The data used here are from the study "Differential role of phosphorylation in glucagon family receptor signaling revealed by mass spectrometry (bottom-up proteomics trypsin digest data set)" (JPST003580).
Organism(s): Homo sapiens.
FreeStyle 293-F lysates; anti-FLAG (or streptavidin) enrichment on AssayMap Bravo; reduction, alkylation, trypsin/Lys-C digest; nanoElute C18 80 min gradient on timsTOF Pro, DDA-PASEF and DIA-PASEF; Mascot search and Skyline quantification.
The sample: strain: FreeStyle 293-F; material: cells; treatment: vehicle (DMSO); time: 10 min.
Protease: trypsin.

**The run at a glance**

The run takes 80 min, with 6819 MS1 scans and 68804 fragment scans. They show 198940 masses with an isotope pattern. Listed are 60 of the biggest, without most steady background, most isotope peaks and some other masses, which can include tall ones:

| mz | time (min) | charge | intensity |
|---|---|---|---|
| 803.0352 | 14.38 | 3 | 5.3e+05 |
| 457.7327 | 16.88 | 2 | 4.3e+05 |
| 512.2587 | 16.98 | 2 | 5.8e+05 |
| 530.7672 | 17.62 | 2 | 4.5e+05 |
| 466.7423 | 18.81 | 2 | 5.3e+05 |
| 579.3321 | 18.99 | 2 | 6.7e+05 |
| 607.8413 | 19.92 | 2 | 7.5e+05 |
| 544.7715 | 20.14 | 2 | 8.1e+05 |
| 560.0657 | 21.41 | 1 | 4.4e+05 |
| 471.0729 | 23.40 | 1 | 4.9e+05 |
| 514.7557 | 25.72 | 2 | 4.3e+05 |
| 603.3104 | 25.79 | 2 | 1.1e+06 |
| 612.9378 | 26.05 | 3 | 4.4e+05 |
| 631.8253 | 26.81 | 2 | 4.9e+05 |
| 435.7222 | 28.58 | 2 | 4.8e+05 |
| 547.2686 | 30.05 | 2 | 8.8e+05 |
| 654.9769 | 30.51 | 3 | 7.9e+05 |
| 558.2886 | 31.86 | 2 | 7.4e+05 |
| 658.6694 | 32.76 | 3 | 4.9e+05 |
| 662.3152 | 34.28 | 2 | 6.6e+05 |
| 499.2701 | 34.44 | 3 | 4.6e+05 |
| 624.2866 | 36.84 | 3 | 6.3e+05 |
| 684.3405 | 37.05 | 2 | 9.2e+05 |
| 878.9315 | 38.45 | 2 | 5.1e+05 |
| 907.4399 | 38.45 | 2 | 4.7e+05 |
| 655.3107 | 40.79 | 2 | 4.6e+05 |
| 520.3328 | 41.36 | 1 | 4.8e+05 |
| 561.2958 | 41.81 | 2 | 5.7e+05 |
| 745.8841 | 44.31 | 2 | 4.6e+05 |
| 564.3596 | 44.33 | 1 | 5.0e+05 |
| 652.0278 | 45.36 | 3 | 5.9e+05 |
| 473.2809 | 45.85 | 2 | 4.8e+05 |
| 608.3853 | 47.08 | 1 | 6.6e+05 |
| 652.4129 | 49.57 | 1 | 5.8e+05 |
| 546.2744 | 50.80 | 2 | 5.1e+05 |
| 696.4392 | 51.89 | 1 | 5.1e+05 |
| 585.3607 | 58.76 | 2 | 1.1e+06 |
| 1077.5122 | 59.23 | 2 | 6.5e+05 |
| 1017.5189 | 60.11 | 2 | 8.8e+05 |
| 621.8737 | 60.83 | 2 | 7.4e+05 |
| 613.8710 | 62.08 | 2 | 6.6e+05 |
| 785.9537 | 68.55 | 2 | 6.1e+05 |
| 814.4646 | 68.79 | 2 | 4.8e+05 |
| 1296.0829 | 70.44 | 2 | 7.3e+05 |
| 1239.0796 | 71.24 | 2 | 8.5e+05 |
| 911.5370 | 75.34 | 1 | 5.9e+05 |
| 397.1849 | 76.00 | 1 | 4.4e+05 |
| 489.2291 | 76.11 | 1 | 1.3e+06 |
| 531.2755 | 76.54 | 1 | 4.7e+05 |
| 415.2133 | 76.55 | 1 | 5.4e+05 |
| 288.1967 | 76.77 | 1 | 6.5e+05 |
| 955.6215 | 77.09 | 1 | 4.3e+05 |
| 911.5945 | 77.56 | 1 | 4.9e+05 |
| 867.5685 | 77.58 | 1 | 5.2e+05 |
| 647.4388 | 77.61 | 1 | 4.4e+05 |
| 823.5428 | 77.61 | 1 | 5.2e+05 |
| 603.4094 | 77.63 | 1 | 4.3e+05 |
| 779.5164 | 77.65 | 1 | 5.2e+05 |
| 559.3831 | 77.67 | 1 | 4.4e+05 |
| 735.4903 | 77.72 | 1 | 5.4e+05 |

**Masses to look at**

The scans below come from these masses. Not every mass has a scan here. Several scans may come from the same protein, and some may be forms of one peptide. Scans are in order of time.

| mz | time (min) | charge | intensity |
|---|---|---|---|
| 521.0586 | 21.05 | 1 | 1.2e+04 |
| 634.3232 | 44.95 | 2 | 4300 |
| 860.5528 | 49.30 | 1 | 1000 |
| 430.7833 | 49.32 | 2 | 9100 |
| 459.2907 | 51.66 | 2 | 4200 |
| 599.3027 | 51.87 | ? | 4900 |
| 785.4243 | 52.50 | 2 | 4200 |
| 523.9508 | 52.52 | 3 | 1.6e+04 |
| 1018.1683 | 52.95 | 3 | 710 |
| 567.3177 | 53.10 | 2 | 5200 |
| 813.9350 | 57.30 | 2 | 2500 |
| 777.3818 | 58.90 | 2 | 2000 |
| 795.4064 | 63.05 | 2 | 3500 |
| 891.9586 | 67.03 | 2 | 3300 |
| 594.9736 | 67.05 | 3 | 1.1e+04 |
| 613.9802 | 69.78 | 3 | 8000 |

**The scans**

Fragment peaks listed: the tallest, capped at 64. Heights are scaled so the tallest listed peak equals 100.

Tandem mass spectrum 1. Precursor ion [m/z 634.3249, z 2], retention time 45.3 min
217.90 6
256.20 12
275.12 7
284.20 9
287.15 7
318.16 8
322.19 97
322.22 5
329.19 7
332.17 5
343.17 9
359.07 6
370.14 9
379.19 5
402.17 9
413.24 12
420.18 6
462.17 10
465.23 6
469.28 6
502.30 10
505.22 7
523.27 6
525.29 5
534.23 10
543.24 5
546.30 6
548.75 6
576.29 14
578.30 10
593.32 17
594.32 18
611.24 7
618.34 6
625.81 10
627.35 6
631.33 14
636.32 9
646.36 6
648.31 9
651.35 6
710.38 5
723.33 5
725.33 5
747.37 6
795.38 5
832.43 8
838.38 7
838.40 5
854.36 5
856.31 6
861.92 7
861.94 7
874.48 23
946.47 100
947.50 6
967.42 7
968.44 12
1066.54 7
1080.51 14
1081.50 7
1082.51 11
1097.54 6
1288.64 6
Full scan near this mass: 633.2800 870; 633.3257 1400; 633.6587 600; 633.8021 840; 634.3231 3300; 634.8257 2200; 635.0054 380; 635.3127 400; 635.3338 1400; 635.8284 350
Candidates, best first:
1. [+57.0215]-ILEFDRDFR, probability 85%
Source protein: Unconventional myosin-Id (MYO1D, O94832)
Peak annotations:
217.90 6 n/a
256.20 12 a2
275.12 7 n/a
284.20 9 b2
287.15 7 n/a
318.16 8 n/a
322.19 97 y2
322.22 5 n/a
329.19 7 n/a
332.17 5 n/a
343.17 9 n/a
359.07 6 n/a
370.14 9 n/a
379.19 5 n/a
402.17 9 n/a
413.24 12 b3
420.18 6 n/a
462.17 10 n/a
465.23 6 b7-NH3²⁺
469.28 6 n/a
502.30 10 n/a
505.22 7 n/a
523.27 6 n/a
525.29 5 n/a
534.23 10 int FDRD
543.24 5 n/a
546.30 6 n/a
548.75 6 n/a
576.29 14 y4-NH3
578.30 10 n/a
593.32 17 y4
594.32 18 n/a
611.24 7 n/a
618.34 6 n/a
625.81 10 prec-NH3²⁺
627.35 6 n/a
631.33 14 n/a
636.32 9 n/a
646.36 6 n/a
648.31 9 n/a
651.35 6 n/a
710.38 5 n/a
723.33 5 n/a
725.33 5 n/a
747.37 6 n/a
795.38 5 n/a
832.43 8 n/a
838.38 7 y6-NH3
838.40 5 n/a
854.36 5 n/a
856.31 6 n/a
861.92 7 n/a
861.94 7 n/a
874.48 23 n/a
946.47 100 b7
947.50 6 n/a
967.42 7 y7-NH3
968.44 12 n/a
1066.54 7 n/a
1080.51 14 y8-NH3
1081.50 7 n/a
1082.51 11 n/a
1097.54 6 y8
1288.64 6 n/a

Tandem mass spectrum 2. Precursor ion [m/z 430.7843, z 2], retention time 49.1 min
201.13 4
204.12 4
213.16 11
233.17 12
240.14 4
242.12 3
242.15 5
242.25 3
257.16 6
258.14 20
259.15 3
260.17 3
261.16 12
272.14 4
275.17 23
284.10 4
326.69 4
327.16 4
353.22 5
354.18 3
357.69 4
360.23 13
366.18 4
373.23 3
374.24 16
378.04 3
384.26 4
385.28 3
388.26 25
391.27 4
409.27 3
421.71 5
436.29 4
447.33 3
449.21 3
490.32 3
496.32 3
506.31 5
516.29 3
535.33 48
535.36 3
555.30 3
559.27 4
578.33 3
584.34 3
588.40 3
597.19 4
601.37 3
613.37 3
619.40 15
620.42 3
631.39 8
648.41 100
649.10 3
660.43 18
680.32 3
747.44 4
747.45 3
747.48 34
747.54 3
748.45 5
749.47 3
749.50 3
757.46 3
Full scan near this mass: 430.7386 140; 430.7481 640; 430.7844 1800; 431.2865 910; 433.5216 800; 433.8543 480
Candidates, best first:
1. IVLFLQK, probability 99%
Source protein: Unconventional myosin-Id (MYO1D, O94832)
Peak annotations:
201.13 4 n/a
204.12 4 n/a
213.16 11 b2
233.17 12 int LF-CO
240.14 4 n/a
242.12 3 n/a
242.15 5 int LQ
242.25 3 n/a
257.16 6 y2-H2O
258.14 20 y2-NH3
259.15 3 n/a
260.17 3 n/a
261.16 12 int LF
272.14 4 n/a
275.17 23 y2
284.10 4 n/a
326.69 4 n/a
327.16 4 n/a
353.22 5 n/a
354.18 3 n/a
357.69 4 n/a
360.23 13 int VLF
366.18 4 n/a
373.23 3 n/a
374.24 16 y6²⁺
378.04 3 n/a
384.26 4 n/a
385.28 3 n/a
388.26 25 y3
391.27 4 n/a
409.27 3 n/a
421.71 5 n/a
436.29 4 n/a
447.33 3 n/a
449.21 3 n/a
490.32 3 n/a
496.32 3 n/a
506.31 5 n/a
516.29 3 n/a
535.33 48 y4
535.36 3 n/a
555.30 3 n/a
559.27 4 n/a
578.33 3 n/a
584.34 3 n/a
588.40 3 n/a
597.19 4 n/a
601.37 3 n/a
613.37 3 n/a
619.40 15 n/a
620.42 3 n/a
631.39 8 y5-NH3
648.41 100 y5
649.10 3 n/a
660.43 18 n/a
680.32 3 n/a
747.44 4 n/a
747.45 3 n/a
747.48 34 y6
747.54 3 n/a
748.45 5 n/a
749.47 3 n/a
749.50 3 n/a
757.46 3 n/a

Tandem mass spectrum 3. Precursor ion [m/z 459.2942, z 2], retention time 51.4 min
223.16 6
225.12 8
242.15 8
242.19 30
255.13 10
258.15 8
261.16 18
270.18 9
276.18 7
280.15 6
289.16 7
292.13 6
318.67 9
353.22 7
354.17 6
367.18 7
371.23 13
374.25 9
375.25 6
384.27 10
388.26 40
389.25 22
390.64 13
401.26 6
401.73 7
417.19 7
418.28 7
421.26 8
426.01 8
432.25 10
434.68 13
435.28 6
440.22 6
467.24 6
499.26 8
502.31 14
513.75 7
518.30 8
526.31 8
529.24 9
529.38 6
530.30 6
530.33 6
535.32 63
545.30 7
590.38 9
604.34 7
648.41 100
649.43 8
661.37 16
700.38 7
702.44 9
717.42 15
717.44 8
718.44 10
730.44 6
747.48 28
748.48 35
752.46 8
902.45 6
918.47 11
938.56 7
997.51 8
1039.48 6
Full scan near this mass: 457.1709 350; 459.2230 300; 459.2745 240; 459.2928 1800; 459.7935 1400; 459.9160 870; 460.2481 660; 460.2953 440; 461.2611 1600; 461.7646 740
Compared with scan 2, this peptide measures about 57.02 Da heavier. Shared peaks include that scan's y3, y4, y5 and y6. Moved by the same mass: that scan's b2 to 270.18.
Candidates, best first:
1. [+57.0215]-IVLFLQK, probability 85%
Source protein: Unconventional myosin-Id (MYO1D, O94832)
Peak annotations:
223.16 6 n/a
225.12 8 n/a
242.15 8 n/a
242.19 30 a2
255.13 10 n/a
258.15 8 y2-NH3
261.16 18 n/a
270.18 9 b2
276.18 7 n/a
280.15 6 n/a
289.16 7 n/a
292.13 6 n/a
318.67 9 n/a
353.22 7 n/a
354.17 6 n/a
367.18 7 n/a
371.23 13 y3-NH3
374.25 9 n/a
375.25 6 n/a
384.27 10 n/a
388.26 40 y3
389.25 22 n/a
390.64 13 n/a
401.26 6 n/a
401.73 7 n/a
417.19 7 n/a
418.28 7 n/a
421.26 8 n/a
426.01 8 n/a
432.25 10 n/a
434.68 13 n/a
435.28 6 n/a
440.22 6 n/a
467.24 6 n/a
499.26 8 n/a
502.31 14 n/a
513.75 7 n/a
518.30 8 y4-NH3
526.31 8 n/a
529.24 9 n/a
529.38 6 n/a
530.30 6 n/a
530.33 6 n/a
535.32 63 y4
545.30 7 n/a
590.38 9 n/a
604.34 7 n/a
648.41 100 y5
649.43 8 n/a
661.37 16 n/a
700.38 7 n/a
702.44 9 n/a
717.42 15 n/a
717.44 8 n/a
718.44 10 n/a
730.44 6 y6-NH3
747.48 28 y6
748.48 35 n/a
752.46 8 n/a
902.45 6 n/a
918.47 11 n/a
938.56 7 n/a
997.51 8 n/a
1039.48 6 n/a

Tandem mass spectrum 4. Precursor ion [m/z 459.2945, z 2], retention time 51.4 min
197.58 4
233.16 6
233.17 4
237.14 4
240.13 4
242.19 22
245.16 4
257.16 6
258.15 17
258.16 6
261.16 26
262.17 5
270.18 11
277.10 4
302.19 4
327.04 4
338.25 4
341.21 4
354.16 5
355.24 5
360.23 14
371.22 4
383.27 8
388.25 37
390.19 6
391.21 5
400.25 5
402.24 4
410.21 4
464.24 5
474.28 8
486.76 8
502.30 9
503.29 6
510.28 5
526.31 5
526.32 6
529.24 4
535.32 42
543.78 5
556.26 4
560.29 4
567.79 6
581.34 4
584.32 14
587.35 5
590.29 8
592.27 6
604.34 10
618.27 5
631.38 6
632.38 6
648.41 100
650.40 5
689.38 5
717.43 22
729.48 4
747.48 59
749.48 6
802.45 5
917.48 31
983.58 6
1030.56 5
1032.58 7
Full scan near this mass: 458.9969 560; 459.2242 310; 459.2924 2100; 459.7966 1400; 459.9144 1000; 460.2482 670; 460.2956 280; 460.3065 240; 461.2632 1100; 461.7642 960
Same precursor as scan 3 and at about the same time. Recurring here: scan 3's b2, y3, y4, y5 and y6.
Candidates, best first:
1. [+57.0215]-IVLFLQK, probability 85%
Source protein: Unconventional myosin-Id (MYO1D, O94832)
Peak annotations:
197.58 4 n/a
233.16 6 n/a
233.17 4 int LF-CO
237.14 4 n/a
240.13 4 n/a
242.19 22 a2
245.16 4 n/a
257.16 6 y2-H2O
258.15 17 y2-NH3
258.16 6 n/a
261.16 26 int LF
262.17 5 n/a
270.18 11 b2
277.10 4 n/a
302.19 4 n/a
327.04 4 n/a
338.25 4 n/a
341.21 4 n/a
354.16 5 n/a
355.24 5 n/a
360.23 14 int VLF
371.22 4 y3-NH3
383.27 8 b3
388.25 37 y3
390.19 6 n/a
391.21 5 n/a
400.25 5 n/a
402.24 4 n/a
410.21 4 n/a
464.24 5 n/a
474.28 8 n/a
486.76 8 n/a
502.30 9 int LFLQ
503.29 6 n/a
510.28 5 n/a
526.31 5 n/a
526.32 6 n/a
529.24 4 n/a
535.32 42 y4
543.78 5 n/a
556.26 4 n/a
560.29 4 n/a
567.79 6 n/a
581.34 4 n/a
584.32 14 n/a
587.35 5 n/a
590.29 8 n/a
592.27 6 n/a
604.34 10 n/a
618.27 5 n/a
631.38 6 y5-NH3
632.38 6 n/a
648.41 100 y5
650.40 5 n/a
689.38 5 n/a
717.43 22 n/a
729.48 4 n/a
747.48 59 y6
749.48 6 n/a
802.45 5 n/a
917.48 31 n/a
983.58 6 n/a
1030.56 5 n/a
1032.58 7 n/a

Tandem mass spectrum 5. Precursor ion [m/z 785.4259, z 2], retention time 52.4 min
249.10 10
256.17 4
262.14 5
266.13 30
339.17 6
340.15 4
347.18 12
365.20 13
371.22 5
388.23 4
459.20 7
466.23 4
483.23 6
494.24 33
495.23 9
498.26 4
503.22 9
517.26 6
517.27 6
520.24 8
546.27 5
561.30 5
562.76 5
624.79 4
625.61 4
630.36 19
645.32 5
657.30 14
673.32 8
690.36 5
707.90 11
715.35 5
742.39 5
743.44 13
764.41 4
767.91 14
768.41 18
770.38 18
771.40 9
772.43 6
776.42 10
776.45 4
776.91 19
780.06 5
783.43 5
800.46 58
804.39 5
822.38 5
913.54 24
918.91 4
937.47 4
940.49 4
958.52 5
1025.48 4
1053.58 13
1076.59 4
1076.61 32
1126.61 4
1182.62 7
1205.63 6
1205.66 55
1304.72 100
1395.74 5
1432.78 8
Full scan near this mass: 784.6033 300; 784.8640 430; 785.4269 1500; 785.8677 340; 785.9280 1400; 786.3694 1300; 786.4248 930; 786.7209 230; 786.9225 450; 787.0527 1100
Candidates, best first:
1. HQVEYLGLLENVR, probability 99%
Source protein: Unconventional myosin-Id (MYO1D, O94832)
Peak annotations:
249.10 10 b2-NH3
256.17 4 n/a
262.14 5 n/a
266.13 30 b2
339.17 6 n/a
340.15 4 n/a
347.18 12 b3-H2O
365.20 13 b3
371.22 5 n/a
388.23 4 y3
459.20 7 n/a
466.23 4 n/a
483.23 6 n/a
494.24 33 b4
495.23 9 n/a
498.26 4 n/a
503.22 9 n/a
517.26 6 n/a
517.27 6 y4
520.24 8 int QVEY
546.27 5 n/a
561.30 5 n/a
562.76 5 n/a
624.79 4 n/a
625.61 4 n/a
630.36 19 y5
645.32 5 n/a
657.30 14 b5
673.32 8 n/a
690.36 5 n/a
707.90 11 y12-H2O²⁺
715.35 5 n/a
742.39 5 a6
743.44 13 y6
764.41 4 n/a
767.91 14 n/a
768.41 18 n/a
770.38 18 b6
771.40 9 n/a
772.43 6 n/a
776.42 10 prec-H2O²⁺
776.45 4 n/a
776.91 19 prec-NH3²⁺
780.06 5 n/a
783.43 5 n/a
800.46 58 y7
804.39 5 n/a
822.38 5 n/a
913.54 24 y8
918.91 4 n/a
937.47 4 n/a
940.49 4 b8
958.52 5 n/a
1025.48 4 n/a
1053.58 13 b9
1076.59 4 n/a
1076.61 32 y9
1126.61 4 n/a
1182.62 7 b10
1205.63 6 n/a
1205.66 55 y10
1304.72 100 y11
1395.74 5 b12
1432.78 8 y12

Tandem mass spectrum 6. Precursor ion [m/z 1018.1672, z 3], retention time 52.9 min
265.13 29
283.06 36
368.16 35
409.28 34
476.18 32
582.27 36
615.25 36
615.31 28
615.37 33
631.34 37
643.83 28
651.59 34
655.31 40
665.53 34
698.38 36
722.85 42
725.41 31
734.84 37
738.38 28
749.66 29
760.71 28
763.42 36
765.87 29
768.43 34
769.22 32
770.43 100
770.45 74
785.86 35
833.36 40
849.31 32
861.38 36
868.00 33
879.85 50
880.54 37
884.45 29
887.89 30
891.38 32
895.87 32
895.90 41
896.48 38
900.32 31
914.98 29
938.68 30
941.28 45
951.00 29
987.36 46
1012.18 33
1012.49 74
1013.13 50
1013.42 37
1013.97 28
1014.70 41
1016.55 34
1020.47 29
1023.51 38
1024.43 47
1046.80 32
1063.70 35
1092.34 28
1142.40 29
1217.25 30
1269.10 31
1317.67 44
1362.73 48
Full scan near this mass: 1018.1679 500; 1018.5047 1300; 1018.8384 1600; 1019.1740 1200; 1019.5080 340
Candidates, best first:
1. AW[+31.9898]EGNYLASKPDTPQTSGTFVPVANELK, probability 35%
Source protein: Unconventional myosin-Id (MYO1D, O94832), if the peptide is right
Peak annotations:
265.13 29 n/a
283.06 36 n/a
368.16 35 n/a
409.28 34 n/a
476.18 32 b4
582.27 36 n/a
615.25 36 n/a
615.31 28 n/a
615.37 33 n/a
631.34 37 y12²⁺
643.83 28 n/a
651.59 34 n/a
655.31 40 n/a
665.53 34 n/a
698.38 36 n/a
722.85 42 n/a
725.41 31 n/a
734.84 37 n/a
738.38 28 n/a
749.66 29 n/a
760.71 28 n/a
763.42 36 n/a
765.87 29 n/a
768.43 34 n/a
769.22 32 n/a
770.43 100 n/a
770.45 74 y7
785.86 35 n/a
833.36 40 n/a
849.31 32 n/a
861.38 36 n/a
868.00 33 n/a
879.85 50 n/a
880.54 37 n/a
884.45 29 n/a
887.89 30 b16-NH3²⁺
891.38 32 n/a
895.87 32 n/a
895.90 41 n/a
896.48 38 n/a
900.32 31 n/a
914.98 29 n/a
938.68 30 n/a
941.28 45 n/a
951.00 29 y18²⁺
987.36 46 n/a
1012.18 33 prec-H2O³⁺
1012.49 74 prec-NH3³⁺
1013.13 50 n/a
1013.42 37 n/a
1013.97 28 n/a
1014.70 41 n/a
1016.55 34 n/a
1020.47 29 n/a
1023.51 38 n/a
1024.43 47 b9
1046.80 32 n/a
1063.70 35 n/a
1092.34 28 n/a
1142.40 29 n/a
1217.25 30 n/a
1269.10 31 n/a
1317.67 44 y25²⁺
1362.73 48 y13

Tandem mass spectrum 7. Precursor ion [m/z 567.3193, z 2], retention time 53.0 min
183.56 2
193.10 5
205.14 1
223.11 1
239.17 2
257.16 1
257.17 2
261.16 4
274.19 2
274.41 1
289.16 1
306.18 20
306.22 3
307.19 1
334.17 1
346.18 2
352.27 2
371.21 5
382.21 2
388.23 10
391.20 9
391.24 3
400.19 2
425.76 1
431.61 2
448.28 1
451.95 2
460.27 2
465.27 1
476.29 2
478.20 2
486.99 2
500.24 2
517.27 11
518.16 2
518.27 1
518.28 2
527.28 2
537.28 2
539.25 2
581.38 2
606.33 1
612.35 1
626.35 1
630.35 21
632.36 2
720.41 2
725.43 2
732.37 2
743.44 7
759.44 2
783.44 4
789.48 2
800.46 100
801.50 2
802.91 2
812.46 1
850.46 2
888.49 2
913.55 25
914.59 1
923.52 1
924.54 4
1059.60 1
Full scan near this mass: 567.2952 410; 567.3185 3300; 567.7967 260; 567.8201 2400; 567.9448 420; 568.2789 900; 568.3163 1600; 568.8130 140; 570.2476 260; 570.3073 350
Relative to scan 5, this peptide measures about 436.21 Da lighter. Recurring here: scan 5's y3, y4, y5, y6, y7 and y8. Shifted by that mass: scan 5's b6 to 334.17 (b2 here).
Candidates, best first:
1. [+57.0215]-YLGLLENVR, probability 90%
Source protein: Unconventional myosin-Id (MYO1D, O94832) (or a close relative)
Peak annotations:
183.56 2 n/a
193.10 5 n/a
205.14 1 n/a
223.11 1 n/a
239.17 2 n/a
257.16 1 y2-NH3
257.17 2 n/a
261.16 4 n/a
274.19 2 y2
274.41 1 n/a
289.16 1 n/a
306.18 20 a2
306.22 3 n/a
307.19 1 n/a
334.17 1 b2
346.18 2 n/a
352.27 2 n/a
371.21 5 y3-NH3
382.21 2 n/a
388.23 10 y3
391.20 9 b3
391.24 3 n/a
400.19 2 n/a
425.76 1 n/a
431.61 2 n/a
448.28 1 y8-H2O²⁺
451.95 2 n/a
460.27 2 n/a
465.27 1 n/a
476.29 2 n/a
478.20 2 n/a
486.99 2 n/a
500.24 2 y4-NH3
517.27 11 y4
518.16 2 n/a
518.27 1 n/a
518.28 2 n/a
527.28 2 n/a
537.28 2 n/a
539.25 2 n/a
581.38 2 n/a
606.33 1 n/a
612.35 1 y5-H2O
626.35 1 n/a
630.35 21 y5
632.36 2 n/a
720.41 2 n/a
725.43 2 y6-H2O
732.37 2 n/a
743.44 7 y6
759.44 2 n/a
783.44 4 y7-NH3
789.48 2 n/a
800.46 100 y7
801.50 2 n/a
802.91 2 n/a
812.46 1 n/a
850.46 2 n/a
888.49 2 n/a
913.55 25 y8
914.59 1 n/a
923.52 1 n/a
924.54 4 n/a
1059.60 1 n/a

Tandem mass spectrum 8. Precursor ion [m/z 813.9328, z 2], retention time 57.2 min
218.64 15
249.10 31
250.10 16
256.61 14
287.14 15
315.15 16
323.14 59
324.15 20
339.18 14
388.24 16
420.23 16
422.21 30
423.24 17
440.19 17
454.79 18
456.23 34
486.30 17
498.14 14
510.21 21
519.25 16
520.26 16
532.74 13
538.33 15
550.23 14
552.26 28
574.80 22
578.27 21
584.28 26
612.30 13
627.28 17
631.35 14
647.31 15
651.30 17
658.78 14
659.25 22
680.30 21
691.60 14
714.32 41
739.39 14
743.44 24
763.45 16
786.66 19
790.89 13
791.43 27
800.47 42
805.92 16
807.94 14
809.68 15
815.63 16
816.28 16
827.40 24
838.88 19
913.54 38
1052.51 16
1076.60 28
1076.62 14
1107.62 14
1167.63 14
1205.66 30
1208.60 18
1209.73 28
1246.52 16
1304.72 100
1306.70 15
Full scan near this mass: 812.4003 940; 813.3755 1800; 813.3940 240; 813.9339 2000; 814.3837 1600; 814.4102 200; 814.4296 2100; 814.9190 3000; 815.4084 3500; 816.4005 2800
Against scan 5, this peptide measures about 57.01 Da heavier. Recurring here: that scan's y6, y7, y8, y9, y10 and y11. Moved by the same mass: that scan's b2 to 323.14, b3 to 422.21, b5 to 714.32, b6 to 827.40.
Candidates, best first:
1. [+57.0215]-HQVEYLGLLENVR, probability 60%
2. H[+57.0215]QVEYLGLLENVR, probability 10%
The peaks do not settle the modification site.
Source protein: Unconventional myosin-Id (MYO1D, O94832), if the peptide is right
Peak annotations for the first candidate:
218.64 15 n/a
249.10 31 n/a
250.10 16 n/a
256.61 14 n/a
287.14 15 n/a
315.15 16 n/a
323.14 59 b2
324.15 20 n/a
339.18 14 n/a
388.24 16 n/a
420.23 16 n/a
422.21 30 b3
423.24 17 n/a
440.19 17 n/a
454.79 18 n/a
456.23 34 n/a
486.30 17 n/a
498.14 14 n/a
510.21 21 n/a
519.25 16 n/a
520.26 16 n/a
532.74 13 n/a
538.33 15 n/a
550.23 14 n/a
552.26 28 n/a
574.80 22 n/a
578.27 21 n/a
584.28 26 n/a
612.30 13 n/a
627.28 17 n/a
631.35 14 n/a
647.31 15 n/a
651.30 17 n/a
658.78 14 n/a
659.25 22 n/a
680.30 21 n/a
691.60 14 n/a
714.32 41 b5
739.39 14 n/a
743.44 24 y6
763.45 16 n/a
786.66 19 n/a
790.89 13 n/a
791.43 27 n/a
800.47 42 y7
805.92 16 n/a
807.94 14 n/a
809.68 15 n/a
815.63 16 n/a
816.28 16 n/a
827.40 24 b6
838.88 19 n/a
913.54 38 y8
1052.51 16 n/a
1076.60 28 n/a
1076.62 14 y9
1107.62 14 n/a
1167.63 14 n/a
1205.66 30 y10
1208.60 18 n/a
1209.73 28 n/a
1246.52 16 n/a
1304.72 100 y11
1306.70 15 n/a

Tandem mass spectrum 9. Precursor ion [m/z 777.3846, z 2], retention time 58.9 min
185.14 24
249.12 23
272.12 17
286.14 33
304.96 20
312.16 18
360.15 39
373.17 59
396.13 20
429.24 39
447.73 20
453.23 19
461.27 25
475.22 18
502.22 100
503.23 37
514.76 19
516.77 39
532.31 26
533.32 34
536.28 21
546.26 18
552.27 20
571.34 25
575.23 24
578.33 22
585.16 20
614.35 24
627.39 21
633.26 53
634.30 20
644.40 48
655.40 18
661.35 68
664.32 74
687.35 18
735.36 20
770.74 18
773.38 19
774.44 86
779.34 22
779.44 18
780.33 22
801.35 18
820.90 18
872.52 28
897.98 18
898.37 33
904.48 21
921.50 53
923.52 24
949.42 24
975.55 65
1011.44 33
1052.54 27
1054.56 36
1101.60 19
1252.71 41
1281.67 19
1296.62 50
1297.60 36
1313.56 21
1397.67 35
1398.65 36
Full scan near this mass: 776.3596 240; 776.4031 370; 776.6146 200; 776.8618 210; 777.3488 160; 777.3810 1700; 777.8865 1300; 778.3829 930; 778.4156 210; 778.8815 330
Candidates, best first:
1. [+57.0215]-VTDEMFLEALNSK, probability 90%
Source protein: Unconventional myosin-Id (MYO1D, O94832)
Peak annotations:
185.14 24 n/a
249.12 23 n/a
272.12 17 n/a
286.14 33 n/a
304.96 20 n/a
312.16 18 n/a
360.15 39 n/a
373.17 59 b3
396.13 20 n/a
429.24 39 n/a
447.73 20 n/a
453.23 19 n/a
461.27 25 y4
475.22 18 n/a
502.22 100 b4
503.23 37 n/a
514.76 19 n/a
516.77 39 n/a
532.31 26 y5
533.32 34 n/a
536.28 21 n/a
546.26 18 n/a
552.27 20 n/a
571.34 25 n/a
575.23 24 n/a
578.33 22 n/a
585.16 20 n/a
614.35 24 n/a
627.39 21 n/a
633.26 53 b5
634.30 20 n/a
644.40 48 n/a
655.40 18 n/a
661.35 68 y6
664.32 74 n/a
687.35 18 n/a
735.36 20 n/a
770.74 18 n/a
773.38 19 n/a
774.44 86 y7
779.34 22 n/a
779.44 18 n/a
780.33 22 b6
801.35 18 n/a
820.90 18 n/a
872.52 28 n/a
897.98 18 n/a
898.37 33 n/a
904.48 21 y8-NH3
921.50 53 y8
923.52 24 n/a
949.42 24 n/a
975.55 65 n/a
1011.44 33 n/a
1052.54 27 y9
1054.56 36 n/a
1101.60 19 n/a
1252.71 41 n/a
1281.67 19 n/a
1296.62 50 y11
1297.60 36 n/a
1313.56 21 n/a
1397.67 35 y12
1398.65 36 n/a

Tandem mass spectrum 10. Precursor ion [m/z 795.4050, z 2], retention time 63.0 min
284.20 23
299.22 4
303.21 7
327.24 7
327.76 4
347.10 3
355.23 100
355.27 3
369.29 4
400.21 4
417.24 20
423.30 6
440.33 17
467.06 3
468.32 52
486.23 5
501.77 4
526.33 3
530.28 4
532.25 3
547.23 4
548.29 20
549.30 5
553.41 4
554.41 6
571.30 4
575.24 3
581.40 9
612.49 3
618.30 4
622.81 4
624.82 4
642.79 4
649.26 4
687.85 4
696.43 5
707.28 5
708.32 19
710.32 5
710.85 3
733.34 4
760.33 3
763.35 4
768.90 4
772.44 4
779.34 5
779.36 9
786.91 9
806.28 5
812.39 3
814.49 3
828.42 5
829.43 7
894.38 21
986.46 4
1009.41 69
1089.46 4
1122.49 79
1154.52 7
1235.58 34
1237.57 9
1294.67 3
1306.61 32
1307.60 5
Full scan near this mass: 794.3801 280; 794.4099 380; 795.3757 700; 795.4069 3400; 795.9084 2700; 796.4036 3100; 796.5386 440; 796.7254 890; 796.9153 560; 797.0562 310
Candidates, best first:
1. GIIAILDDAC[+57.0215]MNVGK, probability 99%
Source protein: Unconventional myosin-Id (MYO1D, O94832)
Peak annotations:
284.20 23 b3
299.22 4 n/a
303.21 7 y3
327.24 7 a4
327.76 4 n/a
347.10 3 int DAC[+57.0215]
355.23 100 b4
355.27 3 n/a
369.29 4 n/a
400.21 4 n/a
417.24 20 y4
423.30 6 n/a
440.33 17 a5
467.06 3 n/a
468.32 52 b5
486.23 5 n/a
501.77 4 n/a
526.33 3 n/a
530.28 4 n/a
532.25 3 n/a
547.23 4 n/a
548.29 20 y5
549.30 5 n/a
553.41 4 a6
554.41 6 n/a
571.30 4 n/a
575.24 3 n/a
581.40 9 b6
612.49 3 n/a
618.30 4 y11²⁺
622.81 4 n/a
624.82 4 n/a
642.79 4 n/a
649.26 4 n/a
687.85 4 n/a
696.43 5 b7
707.28 5 n/a
708.32 19 y6
710.32 5 n/a
710.85 3 n/a
733.34 4 n/a
760.33 3 n/a
763.35 4 n/a
768.90 4 n/a
772.44 4 n/a
779.34 5 n/a
779.36 9 y7
786.91 9 n/a
806.28 5 n/a
812.39 3 n/a
814.49 3 n/a
828.42 5 n/a
829.43 7 n/a
894.38 21 y8
986.46 4 n/a
1009.41 69 y9
1089.46 4 n/a
1122.49 79 y10
1154.52 7 n/a
1235.58 34 y11
1237.57 9 n/a
1294.67 3 n/a
1306.61 32 y12
1307.60 5 n/a

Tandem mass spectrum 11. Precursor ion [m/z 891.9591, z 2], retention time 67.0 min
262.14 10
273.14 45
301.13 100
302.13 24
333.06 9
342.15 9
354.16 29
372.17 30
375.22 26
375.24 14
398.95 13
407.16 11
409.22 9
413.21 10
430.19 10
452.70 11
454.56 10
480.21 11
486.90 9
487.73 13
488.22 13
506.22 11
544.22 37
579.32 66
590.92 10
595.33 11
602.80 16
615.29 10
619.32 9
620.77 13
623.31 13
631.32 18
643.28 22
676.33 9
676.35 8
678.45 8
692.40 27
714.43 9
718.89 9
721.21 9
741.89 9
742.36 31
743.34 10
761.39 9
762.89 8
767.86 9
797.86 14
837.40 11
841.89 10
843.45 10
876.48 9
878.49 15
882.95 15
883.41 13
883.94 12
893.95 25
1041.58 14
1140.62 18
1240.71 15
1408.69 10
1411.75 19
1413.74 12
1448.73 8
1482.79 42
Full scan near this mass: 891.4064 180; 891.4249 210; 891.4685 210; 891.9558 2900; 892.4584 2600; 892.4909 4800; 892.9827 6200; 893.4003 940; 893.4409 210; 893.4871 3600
Candidates, best first:
1. HYAGDVVYSVIGFIDK, probability 99%
Source protein: Unconventional myosin-Id (MYO1D, O94832)
Peak annotations:
262.14 10 y2
273.14 45 a2
301.13 100 b2
302.13 24 n/a
333.06 9 n/a
342.15 9 n/a
354.16 29 b3-H2O
372.17 30 b3
375.22 26 y3
375.24 14 n/a
398.95 13 n/a
407.16 11 n/a
409.22 9 n/a
413.21 10 n/a
430.19 10 n/a
452.70 11 n/a
454.56 10 n/a
480.21 11 n/a
486.90 9 n/a
487.73 13 b9-H2O²⁺
488.22 13 n/a
506.22 11 n/a
544.22 37 b5
579.32 66 y5
590.92 10 n/a
595.33 11 n/a
602.80 16 b11²⁺
615.29 10 a6
619.32 9 n/a
620.77 13 n/a
623.31 13 n/a
631.32 18 b12²⁺
643.28 22 b6
676.33 9 n/a
676.35 8 n/a
678.45 8 n/a
692.40 27 y6
714.43 9 n/a
718.89 9 n/a
721.21 9 n/a
741.89 9 y14²⁺
742.36 31 b7
743.34 10 n/a
761.39 9 b14²⁺
762.89 8 n/a
767.86 9 n/a
797.86 14 n/a
837.40 11 n/a
841.89 10 n/a
843.45 10 n/a
876.48 9 n/a
878.49 15 y8
882.95 15 prec-H2O²⁺
883.41 13 n/a
883.94 12 n/a
893.95 25 n/a
1041.58 14 y9
1140.62 18 y10
1240.71 15 n/a
1408.69 10 b13
1411.75 19 y13
1413.74 12 n/a
1448.73 8 n/a
1482.79 42 y14

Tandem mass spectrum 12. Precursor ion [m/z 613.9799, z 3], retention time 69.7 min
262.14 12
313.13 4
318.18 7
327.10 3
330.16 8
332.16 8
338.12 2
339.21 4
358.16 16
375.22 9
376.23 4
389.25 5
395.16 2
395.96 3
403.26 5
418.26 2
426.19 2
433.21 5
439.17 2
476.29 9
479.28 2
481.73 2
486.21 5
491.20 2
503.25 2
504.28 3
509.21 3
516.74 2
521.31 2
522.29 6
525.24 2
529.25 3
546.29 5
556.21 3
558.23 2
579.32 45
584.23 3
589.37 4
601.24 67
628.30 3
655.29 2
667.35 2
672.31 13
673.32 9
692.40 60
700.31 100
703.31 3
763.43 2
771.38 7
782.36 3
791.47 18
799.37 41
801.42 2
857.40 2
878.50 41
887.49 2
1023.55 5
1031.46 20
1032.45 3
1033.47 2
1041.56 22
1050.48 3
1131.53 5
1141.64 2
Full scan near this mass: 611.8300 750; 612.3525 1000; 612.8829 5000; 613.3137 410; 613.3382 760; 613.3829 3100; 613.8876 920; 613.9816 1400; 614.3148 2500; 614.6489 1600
Compared with scan 11, this peptide measures about 57.01 Da heavier. Recurring here: scan 11's y2, y3, y5, y6, y8 and y9. Shifted by that mass: scan 11's b5 to 601.24, b6 to 700.31, b7 to 799.37.
Candidates, best first:
1. [+57.0215]-HYAGDVVYSVIGFIDK, probability 60%
2. H[+57.0215]YAGDVVYSVIGFIDK, probability 10%
The peaks do not settle the modification site.
Source protein: Unconventional myosin-Id (MYO1D, O94832), if the peptide is right
Peak annotations for the first candidate:
262.14 12 y2
313.13 4 n/a
318.18 7 int IGF
327.10 3 n/a
330.16 8 a2
332.16 8 n/a
338.12 2 n/a
339.21 4 n/a
358.16 16 b2
375.22 9 y3
376.23 4 n/a
389.25 5 n/a
395.16 2 n/a
395.96 3 n/a
403.26 5 n/a
418.26 2 n/a
426.19 2 n/a
433.21 5 int GFID
439.17 2 n/a
476.29 9 n/a
479.28 2 n/a
481.73 2 b8²⁺
486.21 5 b4
491.20 2 n/a
503.25 2 n/a
504.28 3 y4-H2O
509.21 3 n/a
516.74 2 n/a
521.31 2 n/a
522.29 6 y4
525.24 2 b9²⁺
529.25 3 n/a
546.29 5 n/a
556.21 3 n/a
558.23 2 n/a
579.32 45 y5
584.23 3 n/a
589.37 4 n/a
601.24 67 b5
628.30 3 n/a
655.29 2 n/a
667.35 2 n/a
672.31 13 a6
673.32 9 n/a
692.40 60 y6
700.31 100 b6
703.31 3 n/a
763.43 2 n/a
771.38 7 a7
782.36 3 n/a
791.47 18 y7
799.37 41 b7
801.42 2 n/a
857.40 2 n/a
878.50 41 y8
887.49 2 n/a
1023.55 5 y9-H2O
1031.46 20 b9-H2O
1032.45 3 n/a
1033.47 2 n/a
1041.56 22 y9
1050.48 3 n/a
1131.53 5 n/a
1141.64 2 n/a

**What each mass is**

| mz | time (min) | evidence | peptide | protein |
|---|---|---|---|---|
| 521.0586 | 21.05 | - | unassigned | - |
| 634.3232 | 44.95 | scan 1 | [+57.0215]-ILEFDRDFR | MYO1D |
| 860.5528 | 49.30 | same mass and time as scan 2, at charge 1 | IVLFLQK | MYO1D |
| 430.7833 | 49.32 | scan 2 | IVLFLQK | MYO1D |
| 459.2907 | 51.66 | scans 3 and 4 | [+57.0215]-IVLFLQK | MYO1D |
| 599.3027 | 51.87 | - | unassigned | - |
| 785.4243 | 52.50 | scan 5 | HQVEYLGLLENVR | MYO1D |
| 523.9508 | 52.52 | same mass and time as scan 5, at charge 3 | HQVEYLGLLENVR | MYO1D |
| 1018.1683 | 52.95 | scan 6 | AW[+31.9898]EGNYLASKPDTPQTSGTFVPVANELK (only a guess) | MYO1D, if the peptide is right |
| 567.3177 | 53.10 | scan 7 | [+57.0215]-YLGLLENVR | MYO1D (or a close relative) |
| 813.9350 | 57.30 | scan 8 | [+57.0215]-HQVEYLGLLENVR (uncertain) | MYO1D, if the peptide is right |
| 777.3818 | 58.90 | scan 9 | [+57.0215]-VTDEMFLEALNSK | MYO1D |
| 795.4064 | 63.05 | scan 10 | GIIAILDDAC[+57.0215]MNVGK | MYO1D |
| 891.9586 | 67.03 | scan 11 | HYAGDVVYSVIGFIDK | MYO1D |
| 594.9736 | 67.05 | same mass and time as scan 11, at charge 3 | HYAGDVVYSVIGFIDK | MYO1D |
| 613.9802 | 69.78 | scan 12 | [+57.0215]-HYAGDVVYSVIGFIDK (uncertain) | MYO1D, if the peptide is right |

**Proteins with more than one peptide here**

- Scans 1, 2, 3, 4, 5, 7, 9, 10 and 11: 7 peptides of Unconventional myosin-Id (MYO1D, O94832). These scans cover residues 451-478, 496-504, 507-522, 608-620 and 701-707 of its 1006 residues. 1 of the peptides could also come from a close relative. Scans 6, 8 and 12 may belong here too.